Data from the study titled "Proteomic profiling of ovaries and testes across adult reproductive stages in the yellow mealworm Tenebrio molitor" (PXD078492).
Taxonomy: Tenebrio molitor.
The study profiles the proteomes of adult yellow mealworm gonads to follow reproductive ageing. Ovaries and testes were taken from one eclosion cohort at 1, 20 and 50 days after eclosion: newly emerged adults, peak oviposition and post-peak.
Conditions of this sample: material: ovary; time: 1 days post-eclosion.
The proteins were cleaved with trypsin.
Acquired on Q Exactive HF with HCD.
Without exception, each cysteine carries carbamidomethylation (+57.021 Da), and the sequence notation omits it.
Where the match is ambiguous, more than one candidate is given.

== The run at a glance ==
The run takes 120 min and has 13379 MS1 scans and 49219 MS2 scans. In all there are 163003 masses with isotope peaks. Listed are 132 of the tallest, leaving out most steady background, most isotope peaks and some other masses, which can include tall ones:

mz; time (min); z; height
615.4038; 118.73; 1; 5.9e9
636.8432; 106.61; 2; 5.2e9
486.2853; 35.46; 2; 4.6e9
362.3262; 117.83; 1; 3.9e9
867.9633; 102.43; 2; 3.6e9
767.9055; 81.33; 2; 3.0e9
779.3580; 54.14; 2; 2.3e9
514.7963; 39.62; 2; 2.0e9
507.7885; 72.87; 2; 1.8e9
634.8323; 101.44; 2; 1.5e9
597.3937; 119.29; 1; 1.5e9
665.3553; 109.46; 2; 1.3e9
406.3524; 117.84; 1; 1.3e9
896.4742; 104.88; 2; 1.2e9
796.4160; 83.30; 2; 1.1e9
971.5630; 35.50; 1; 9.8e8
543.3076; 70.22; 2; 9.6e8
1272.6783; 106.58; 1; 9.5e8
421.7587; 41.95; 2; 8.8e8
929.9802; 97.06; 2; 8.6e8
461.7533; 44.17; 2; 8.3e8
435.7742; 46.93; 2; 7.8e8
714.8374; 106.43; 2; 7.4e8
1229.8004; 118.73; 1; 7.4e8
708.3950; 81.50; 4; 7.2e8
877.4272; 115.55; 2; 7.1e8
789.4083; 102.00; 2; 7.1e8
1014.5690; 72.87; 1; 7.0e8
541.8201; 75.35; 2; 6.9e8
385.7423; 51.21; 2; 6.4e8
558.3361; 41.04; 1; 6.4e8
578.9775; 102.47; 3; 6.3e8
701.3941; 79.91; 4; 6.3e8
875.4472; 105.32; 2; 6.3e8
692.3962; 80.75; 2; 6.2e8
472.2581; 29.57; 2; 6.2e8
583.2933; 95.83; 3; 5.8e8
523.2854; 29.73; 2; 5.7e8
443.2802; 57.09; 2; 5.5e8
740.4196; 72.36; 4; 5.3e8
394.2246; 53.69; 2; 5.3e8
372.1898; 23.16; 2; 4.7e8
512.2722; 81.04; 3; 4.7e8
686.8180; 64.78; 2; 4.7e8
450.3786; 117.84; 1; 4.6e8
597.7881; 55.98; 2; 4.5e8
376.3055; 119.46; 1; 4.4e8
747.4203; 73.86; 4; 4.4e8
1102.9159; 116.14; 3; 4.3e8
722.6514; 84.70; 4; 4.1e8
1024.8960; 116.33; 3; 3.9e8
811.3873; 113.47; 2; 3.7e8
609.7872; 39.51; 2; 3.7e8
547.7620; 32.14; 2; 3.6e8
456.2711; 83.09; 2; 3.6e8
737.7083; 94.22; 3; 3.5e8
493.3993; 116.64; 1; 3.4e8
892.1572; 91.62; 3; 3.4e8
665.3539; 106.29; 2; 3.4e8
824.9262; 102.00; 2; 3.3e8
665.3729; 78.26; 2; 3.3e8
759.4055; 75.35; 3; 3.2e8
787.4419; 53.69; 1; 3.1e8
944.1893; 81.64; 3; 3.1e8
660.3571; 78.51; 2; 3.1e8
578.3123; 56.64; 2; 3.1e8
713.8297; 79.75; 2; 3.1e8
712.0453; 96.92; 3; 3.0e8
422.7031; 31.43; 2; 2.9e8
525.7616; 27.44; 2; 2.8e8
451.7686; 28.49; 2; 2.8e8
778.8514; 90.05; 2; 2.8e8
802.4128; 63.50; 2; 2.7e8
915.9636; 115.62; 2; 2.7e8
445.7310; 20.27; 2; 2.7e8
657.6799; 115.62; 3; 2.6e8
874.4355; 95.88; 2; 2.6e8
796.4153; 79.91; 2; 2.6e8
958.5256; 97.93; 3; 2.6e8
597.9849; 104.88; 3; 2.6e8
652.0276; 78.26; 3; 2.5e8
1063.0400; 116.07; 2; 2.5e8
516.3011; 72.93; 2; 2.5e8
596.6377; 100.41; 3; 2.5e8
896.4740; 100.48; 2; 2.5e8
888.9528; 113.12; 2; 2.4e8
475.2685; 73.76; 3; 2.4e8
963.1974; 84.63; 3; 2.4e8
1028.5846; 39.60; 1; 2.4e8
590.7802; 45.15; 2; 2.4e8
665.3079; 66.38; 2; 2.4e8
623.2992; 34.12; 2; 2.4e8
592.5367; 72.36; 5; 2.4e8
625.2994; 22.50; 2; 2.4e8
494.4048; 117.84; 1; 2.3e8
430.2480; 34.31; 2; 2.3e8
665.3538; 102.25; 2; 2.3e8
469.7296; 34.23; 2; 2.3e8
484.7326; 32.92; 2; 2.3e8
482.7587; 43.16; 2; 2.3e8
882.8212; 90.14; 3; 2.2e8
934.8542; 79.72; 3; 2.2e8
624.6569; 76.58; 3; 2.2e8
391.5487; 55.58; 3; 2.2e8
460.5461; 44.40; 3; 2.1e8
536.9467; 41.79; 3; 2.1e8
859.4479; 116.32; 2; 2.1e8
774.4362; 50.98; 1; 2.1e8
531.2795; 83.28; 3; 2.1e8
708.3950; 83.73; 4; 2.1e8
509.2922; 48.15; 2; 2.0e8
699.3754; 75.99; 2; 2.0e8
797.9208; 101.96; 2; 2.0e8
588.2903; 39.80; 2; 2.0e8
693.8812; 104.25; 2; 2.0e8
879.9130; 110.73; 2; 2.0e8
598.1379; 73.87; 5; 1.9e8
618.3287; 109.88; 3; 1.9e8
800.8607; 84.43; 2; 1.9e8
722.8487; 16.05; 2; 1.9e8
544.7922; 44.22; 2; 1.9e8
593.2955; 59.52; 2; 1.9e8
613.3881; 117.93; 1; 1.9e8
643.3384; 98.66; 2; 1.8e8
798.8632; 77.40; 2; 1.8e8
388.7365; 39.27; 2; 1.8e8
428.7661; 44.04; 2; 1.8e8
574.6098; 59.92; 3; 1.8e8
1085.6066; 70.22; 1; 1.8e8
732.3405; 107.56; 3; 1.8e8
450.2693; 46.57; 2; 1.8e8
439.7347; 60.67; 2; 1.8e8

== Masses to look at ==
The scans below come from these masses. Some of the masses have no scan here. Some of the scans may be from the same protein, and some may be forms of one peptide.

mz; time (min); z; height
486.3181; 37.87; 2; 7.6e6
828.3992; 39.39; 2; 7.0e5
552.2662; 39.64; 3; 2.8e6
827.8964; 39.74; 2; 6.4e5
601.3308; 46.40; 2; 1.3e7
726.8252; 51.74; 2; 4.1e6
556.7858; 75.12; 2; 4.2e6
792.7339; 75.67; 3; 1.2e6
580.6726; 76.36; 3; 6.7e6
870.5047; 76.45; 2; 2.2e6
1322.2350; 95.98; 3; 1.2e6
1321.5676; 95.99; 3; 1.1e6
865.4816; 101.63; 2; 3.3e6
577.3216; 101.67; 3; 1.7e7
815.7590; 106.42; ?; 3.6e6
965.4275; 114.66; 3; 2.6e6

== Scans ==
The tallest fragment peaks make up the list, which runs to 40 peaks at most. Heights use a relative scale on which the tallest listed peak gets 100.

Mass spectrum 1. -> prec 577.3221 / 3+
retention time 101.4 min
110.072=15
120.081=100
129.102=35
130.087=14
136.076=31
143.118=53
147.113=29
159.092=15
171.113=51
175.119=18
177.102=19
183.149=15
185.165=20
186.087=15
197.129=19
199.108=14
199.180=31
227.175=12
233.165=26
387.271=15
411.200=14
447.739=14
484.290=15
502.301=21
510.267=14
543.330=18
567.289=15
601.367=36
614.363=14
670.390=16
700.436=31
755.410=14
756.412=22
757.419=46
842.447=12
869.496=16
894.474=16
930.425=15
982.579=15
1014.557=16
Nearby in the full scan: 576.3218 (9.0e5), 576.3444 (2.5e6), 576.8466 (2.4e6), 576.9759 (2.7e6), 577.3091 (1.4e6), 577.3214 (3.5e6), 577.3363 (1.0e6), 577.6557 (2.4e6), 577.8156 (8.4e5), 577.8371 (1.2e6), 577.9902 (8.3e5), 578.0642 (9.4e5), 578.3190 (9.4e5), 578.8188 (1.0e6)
Fragment matches:
m/z 147.113: y1
m/z 484.290: y4
m/z 670.390: y6
m/z 757.419: y7
m/z 1014.557: y10
m/z 199.108: b2
m/z 129.102: y1-H2O
m/z 130.087: y1-NH3
m/z 755.410: b8-H2O
m/z 842.447: b9-H2O
m/z 171.113: a2
m/z 411.200: internal SSVH
m/z 110.072: imm(H)
m/z 120.081: imm(F)
Putative peptide: TPIGSFLGSLSSVHVTK - highly likely

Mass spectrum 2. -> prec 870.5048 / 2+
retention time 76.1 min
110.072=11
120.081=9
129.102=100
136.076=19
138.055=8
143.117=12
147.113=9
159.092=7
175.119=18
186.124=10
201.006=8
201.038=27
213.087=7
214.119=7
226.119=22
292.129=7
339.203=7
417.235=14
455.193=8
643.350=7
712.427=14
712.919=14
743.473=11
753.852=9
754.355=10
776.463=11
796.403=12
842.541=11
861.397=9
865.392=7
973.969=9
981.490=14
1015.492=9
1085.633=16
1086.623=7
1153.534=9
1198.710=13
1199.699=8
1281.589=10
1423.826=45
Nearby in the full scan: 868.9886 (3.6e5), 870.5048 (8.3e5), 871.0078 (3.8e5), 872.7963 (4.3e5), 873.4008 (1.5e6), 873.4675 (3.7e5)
Fragment matches:
m/z 175.119: y1
m/z 743.473: y7
m/z 842.541: y8
m/z 1085.633: y10
m/z 1198.710: y11
m/z 1423.826: y13
m/z 712.427: y13++
m/z 776.463: y14++
m/z 339.203: internal PQL
Putative peptide: STKPQLNEVVIVSAVR - highly likely

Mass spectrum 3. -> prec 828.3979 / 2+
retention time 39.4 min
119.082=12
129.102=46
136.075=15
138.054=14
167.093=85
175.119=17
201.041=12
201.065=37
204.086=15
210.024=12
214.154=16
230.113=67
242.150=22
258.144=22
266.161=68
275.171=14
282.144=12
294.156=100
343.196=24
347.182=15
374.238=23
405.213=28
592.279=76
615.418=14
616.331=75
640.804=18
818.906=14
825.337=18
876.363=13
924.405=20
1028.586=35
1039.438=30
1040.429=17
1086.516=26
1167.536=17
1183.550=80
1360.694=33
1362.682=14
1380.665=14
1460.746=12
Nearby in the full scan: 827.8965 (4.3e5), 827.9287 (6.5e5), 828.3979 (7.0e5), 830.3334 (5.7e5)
Fragment matches:
m/z 175.119: y1
m/z 876.363: y7
m/z 1183.550: y10
m/z 592.279: y10++
m/z 230.113: b2
m/z 343.196: b3
Putative peptide: TQLEPPISSTHCER at M+1 - highly likely

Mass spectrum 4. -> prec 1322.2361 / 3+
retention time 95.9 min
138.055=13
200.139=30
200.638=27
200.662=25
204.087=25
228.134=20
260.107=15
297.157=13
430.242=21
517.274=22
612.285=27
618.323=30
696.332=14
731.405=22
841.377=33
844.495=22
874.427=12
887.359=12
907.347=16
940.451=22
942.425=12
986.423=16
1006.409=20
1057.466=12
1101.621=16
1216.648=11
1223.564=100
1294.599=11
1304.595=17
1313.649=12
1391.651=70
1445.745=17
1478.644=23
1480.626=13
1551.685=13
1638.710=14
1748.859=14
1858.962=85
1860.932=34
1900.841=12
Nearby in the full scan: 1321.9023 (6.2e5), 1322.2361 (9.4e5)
Fragment matches:
m/z 841.377: y8
m/z 940.451: y9
m/z 1223.564: y12
m/z 612.285: y12++
m/z 1294.599: y13
m/z 1391.651: y14
m/z 696.332: y14++
m/z 1551.685: y15
m/z 1638.710: y16
m/z 1478.644: y28++
m/z 260.107: b2
m/z 907.347: b7
m/z 1006.409: b8
m/z 200.139: internal QV-CO
m/z 228.134: internal QV
Putative peptide: VCM(ox)WADQVPECKNEEVAGGFSCPAPGEVSNSGSFSR at M+3 - highly likely

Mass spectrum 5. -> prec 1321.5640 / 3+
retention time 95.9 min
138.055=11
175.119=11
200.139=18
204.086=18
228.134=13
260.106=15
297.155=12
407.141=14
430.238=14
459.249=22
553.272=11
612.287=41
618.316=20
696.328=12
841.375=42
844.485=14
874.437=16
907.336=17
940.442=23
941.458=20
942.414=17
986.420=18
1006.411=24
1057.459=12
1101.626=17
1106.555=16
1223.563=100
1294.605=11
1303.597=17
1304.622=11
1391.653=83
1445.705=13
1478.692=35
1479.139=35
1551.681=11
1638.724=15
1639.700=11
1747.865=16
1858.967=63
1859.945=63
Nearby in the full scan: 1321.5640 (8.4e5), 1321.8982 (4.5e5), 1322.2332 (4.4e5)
Fragment matches:
m/z 175.119: y1
m/z 553.272: y5
m/z 841.375: y8
m/z 940.442: y9
m/z 1223.563: y12
m/z 612.287: y12++
m/z 1294.605: y13
m/z 1391.653: y14
m/z 696.328: y14++
m/z 1551.681: y15
m/z 1638.724: y16
m/z 1479.139: y28++
m/z 260.106: b2
m/z 407.141: b3
m/z 907.336: b7
m/z 1006.411: b8
m/z 942.414: b8-CH4SO
m/z 200.139: internal QV-CO
m/z 228.134: internal QV
Putative peptide: VCM(ox)WADQVPECKN(deam)EEVAGGFSCPAPGEVSNSGSFSR - highly likely

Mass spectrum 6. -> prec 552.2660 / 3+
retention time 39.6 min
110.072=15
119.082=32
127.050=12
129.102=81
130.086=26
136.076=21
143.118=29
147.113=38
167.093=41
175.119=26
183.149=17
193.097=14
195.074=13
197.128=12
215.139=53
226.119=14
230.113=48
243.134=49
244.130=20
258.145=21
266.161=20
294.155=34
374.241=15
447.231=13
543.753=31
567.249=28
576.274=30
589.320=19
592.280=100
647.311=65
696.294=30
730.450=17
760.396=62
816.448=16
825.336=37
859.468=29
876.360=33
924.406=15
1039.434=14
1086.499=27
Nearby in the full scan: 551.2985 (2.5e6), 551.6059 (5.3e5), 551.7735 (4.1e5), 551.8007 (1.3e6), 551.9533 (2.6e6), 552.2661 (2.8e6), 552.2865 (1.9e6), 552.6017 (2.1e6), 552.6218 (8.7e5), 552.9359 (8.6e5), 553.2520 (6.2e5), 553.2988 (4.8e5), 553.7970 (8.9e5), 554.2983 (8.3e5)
Fragment matches:
m/z 175.119: y1
m/z 876.360: y7
m/z 1086.499: y9
m/z 543.753: y9++
m/z 592.280: y10++
m/z 230.113: b2
m/z 110.072: imm(H)
Putative peptide: TQLEPPISSTHCER - highly likely

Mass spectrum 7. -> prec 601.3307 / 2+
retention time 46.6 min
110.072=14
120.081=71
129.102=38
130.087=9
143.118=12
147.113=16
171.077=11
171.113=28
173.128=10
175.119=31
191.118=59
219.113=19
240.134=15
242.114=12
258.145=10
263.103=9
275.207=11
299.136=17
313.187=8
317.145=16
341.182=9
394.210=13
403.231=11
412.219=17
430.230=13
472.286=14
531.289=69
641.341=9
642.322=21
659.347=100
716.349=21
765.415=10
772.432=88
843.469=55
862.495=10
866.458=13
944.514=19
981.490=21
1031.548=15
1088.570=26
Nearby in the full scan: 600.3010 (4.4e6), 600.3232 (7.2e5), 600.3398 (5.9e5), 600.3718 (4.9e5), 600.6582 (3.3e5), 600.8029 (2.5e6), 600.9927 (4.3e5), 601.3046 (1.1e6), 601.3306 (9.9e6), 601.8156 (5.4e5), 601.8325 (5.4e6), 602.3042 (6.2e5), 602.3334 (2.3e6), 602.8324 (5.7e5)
Fragment matches:
m/z 175.119: y1
m/z 403.231: y3
m/z 531.289: y5
m/z 659.347: y6
m/z 772.432: y7
m/z 843.469: y8
m/z 944.514: y9
m/z 1031.548: y10
m/z 1088.570: y11
m/z 171.113: b2
m/z 258.145: b3
m/z 430.230: b5
m/z 641.341: y6-H2O
m/z 642.322: y6-NH3
m/z 240.134: b3-H2O
m/z 341.182: b4-H2O
m/z 412.219: b5-H2O
m/z 143.118: a2
m/z 313.187: internal AIQ
m/z 317.145: internal GSTA
Putative peptide: LGSTAIQGAVER - almost certain

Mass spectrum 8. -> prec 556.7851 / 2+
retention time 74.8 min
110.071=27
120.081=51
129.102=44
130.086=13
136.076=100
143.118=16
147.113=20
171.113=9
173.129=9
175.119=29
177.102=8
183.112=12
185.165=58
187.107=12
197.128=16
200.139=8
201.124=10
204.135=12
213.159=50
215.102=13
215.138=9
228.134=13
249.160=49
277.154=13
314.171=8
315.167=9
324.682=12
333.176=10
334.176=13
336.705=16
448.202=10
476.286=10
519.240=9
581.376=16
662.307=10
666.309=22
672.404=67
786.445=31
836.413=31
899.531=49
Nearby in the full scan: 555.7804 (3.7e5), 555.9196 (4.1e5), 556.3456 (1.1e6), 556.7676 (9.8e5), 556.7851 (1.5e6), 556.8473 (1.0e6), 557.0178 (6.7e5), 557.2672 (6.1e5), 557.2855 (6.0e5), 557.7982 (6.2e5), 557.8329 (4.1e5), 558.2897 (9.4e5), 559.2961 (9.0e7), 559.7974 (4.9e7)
Fragment matches:
m/z 147.113: y1
m/z 204.135: y2
m/z 333.176: y3
m/z 448.202: y4
m/z 519.240: y5
m/z 666.309: y6
m/z 836.413: y8
m/z 277.154: b2
m/z 334.176: b3
m/z 129.102: y1-H2O
m/z 130.086: y1-NH3
m/z 187.107: y2-NH3
m/z 315.167: y3-H2O
m/z 249.160: a2
m/z 143.118: internal GI-CO
m/z 171.113: internal GI
m/z 120.081: imm(F)
m/z 136.076: imm(Y)
Putative peptide: LYGIFADEGK - almost certain

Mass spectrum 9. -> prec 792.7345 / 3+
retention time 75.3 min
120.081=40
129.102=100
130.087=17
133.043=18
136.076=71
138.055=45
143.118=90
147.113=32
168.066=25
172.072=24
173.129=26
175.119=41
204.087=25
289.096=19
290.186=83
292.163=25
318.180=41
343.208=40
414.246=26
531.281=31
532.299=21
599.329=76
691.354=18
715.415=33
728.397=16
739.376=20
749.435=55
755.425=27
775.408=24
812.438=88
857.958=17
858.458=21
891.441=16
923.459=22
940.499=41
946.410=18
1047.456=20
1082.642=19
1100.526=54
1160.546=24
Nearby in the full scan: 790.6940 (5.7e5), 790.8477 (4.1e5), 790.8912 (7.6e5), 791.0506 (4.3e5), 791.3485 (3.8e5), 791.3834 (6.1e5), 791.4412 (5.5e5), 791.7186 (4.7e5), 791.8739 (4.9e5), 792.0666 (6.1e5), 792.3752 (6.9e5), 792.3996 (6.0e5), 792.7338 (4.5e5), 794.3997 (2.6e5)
Fragment matches:
m/z 175.119: y1
m/z 343.208: y3
m/z 414.246: y4
m/z 599.329: y6
m/z 755.425: y8
m/z 812.438: y9
m/z 940.499: y10
m/z 1100.526: y11
m/z 891.441: b7
m/z 531.281: b9++
m/z 923.459: y10-NH3
m/z 133.043: imm(C(cam))
m/z 136.076: imm(Y)
Putative peptide: EEIKEVYLGNVCQGGVGQAPAR at M+2 - almost certain

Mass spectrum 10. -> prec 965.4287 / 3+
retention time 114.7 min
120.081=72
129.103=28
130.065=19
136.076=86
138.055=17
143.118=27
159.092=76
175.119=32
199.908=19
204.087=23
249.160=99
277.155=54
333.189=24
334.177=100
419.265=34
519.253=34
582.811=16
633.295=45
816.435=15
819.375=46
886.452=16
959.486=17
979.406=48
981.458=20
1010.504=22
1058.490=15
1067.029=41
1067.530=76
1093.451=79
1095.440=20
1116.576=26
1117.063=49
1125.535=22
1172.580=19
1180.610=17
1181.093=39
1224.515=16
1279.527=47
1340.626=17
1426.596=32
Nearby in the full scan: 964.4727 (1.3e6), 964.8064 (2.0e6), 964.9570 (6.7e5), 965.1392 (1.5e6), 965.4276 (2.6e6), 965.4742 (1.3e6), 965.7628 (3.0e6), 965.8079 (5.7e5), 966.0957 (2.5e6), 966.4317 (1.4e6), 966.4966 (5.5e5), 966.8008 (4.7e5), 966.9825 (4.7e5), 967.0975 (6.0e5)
Fragment matches:
m/z 175.119: y1
m/z 333.189: y3
m/z 519.253: y5
m/z 633.295: y6
m/z 819.375: y7
m/z 979.406: y8
m/z 1093.451: y9
m/z 1279.527: y10
m/z 1426.596: y11
m/z 1224.515: y20++
m/z 277.155: b2
m/z 334.177: b3
m/z 249.160: a2
m/z 120.081: imm(F)
m/z 136.076: imm(Y)
m/z 159.092: imm(W)
Putative peptide: LYGIFADEGKCDVFWNCWNGEASR - almost certain

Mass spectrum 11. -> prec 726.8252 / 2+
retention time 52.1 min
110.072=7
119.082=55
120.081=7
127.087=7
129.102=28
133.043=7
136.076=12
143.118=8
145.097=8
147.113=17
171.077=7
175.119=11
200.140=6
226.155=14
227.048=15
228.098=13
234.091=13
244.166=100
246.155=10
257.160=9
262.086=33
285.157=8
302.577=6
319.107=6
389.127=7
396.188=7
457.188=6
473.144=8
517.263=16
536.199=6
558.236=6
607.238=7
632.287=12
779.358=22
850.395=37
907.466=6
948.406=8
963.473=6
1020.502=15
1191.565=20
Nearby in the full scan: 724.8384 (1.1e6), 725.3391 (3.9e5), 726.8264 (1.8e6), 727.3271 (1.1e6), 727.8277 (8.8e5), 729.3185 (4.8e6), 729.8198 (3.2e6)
Fragment matches:
m/z 147.113: y1
m/z 244.166: y2
m/z 517.263: y5
m/z 632.287: y6
m/z 779.358: y7
m/z 850.395: y8
m/z 963.473: y9
m/z 1020.502: y10
m/z 1191.565: y12
m/z 262.086: b2
m/z 319.107: b3
m/z 129.102: y1-H2O
m/z 226.155: y2-H2O
m/z 473.144: b5-NH3
m/z 234.091: a2
m/z 285.157: internal NGL
m/z 389.127: internal CGNG
m/z 120.081: imm(F)
m/z 133.043: imm(C(cam))
Putative peptide: TCGNGLAFDASDPK - almost certain

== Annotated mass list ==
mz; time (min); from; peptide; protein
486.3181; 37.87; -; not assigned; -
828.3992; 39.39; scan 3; TQLEPPISSTHCER at M+1; Chitin-binding type-2 domain-containing protein (A0A8J6HLD2)
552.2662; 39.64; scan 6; TQLEPPISSTHCER; Chitin-binding type-2 domain-containing protein (A0A8J6HLD2)
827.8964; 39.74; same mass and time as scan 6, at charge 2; TQLEPPISSTHCER; Chitin-binding type-2 domain-containing protein (A0A8J6HLD2)
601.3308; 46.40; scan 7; LGSTAIQGAVER; acetyl-CoA C-acetyltransferase (A0A8J6H6D4)
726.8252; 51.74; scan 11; TCGNGLAFDASDPK; Chitin-binding type-2 domain-containing protein (A0A8J6HLD2)
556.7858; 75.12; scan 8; LYGIFADEGK; Chitin-binding type-2 domain-containing protein (A0A8J6HLD2)
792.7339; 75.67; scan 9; EEIKEVYLGNVCQGGVGQAPAR at M+2; acetyl-CoA C-acetyltransferase (A0A8J6H6D4)
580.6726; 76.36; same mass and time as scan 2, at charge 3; STKPQLNEVVIVSAVR; acetyl-CoA C-acetyltransferase (A0A8J6H6D4)
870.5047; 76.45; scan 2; STKPQLNEVVIVSAVR; acetyl-CoA C-acetyltransferase (A0A8J6H6D4)
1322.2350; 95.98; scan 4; VCM(ox)WADQVPECKNEEVAGGFSCPAPGEVSNSGSFSR at M+3; Chitin-binding type-2 domain-containing protein (A0A8J6HLD2)
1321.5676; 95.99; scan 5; VCM(ox)WADQVPECKN(deam)EEVAGGFSCPAPGEVSNSGSFSR; Chitin-binding type-2 domain-containing protein (A0A8J6HLD2)
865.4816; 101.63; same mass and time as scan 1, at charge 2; TPIGSFLGSLSSVHVTK; acetyl-CoA C-acetyltransferase (A0A8J6H6D4)
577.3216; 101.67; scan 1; TPIGSFLGSLSSVHVTK; acetyl-CoA C-acetyltransferase (A0A8J6H6D4)
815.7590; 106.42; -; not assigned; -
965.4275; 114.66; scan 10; LYGIFADEGKCDVFWNCWNGEASR; Chitin-binding type-2 domain-containing protein (A0A8J6HLD2)

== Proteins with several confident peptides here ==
- Scans 1, 2, 7 and 9: 4 peptides of acetyl-CoA C-acetyltransferase (GEV33_013889, A0A8J6H6D4). These scans cover residues 18-62 and 68-89 of its 1481 residues.
- Scans 3, 4, 5, 6, 8, 10 and 11: 5 peptides of Chitin-binding type-2 domain-containing protein (GEV33_006040, A0A8J6HLD2). These scans cover residues 117-130, 148-185 and 200-235 of its 336 residues.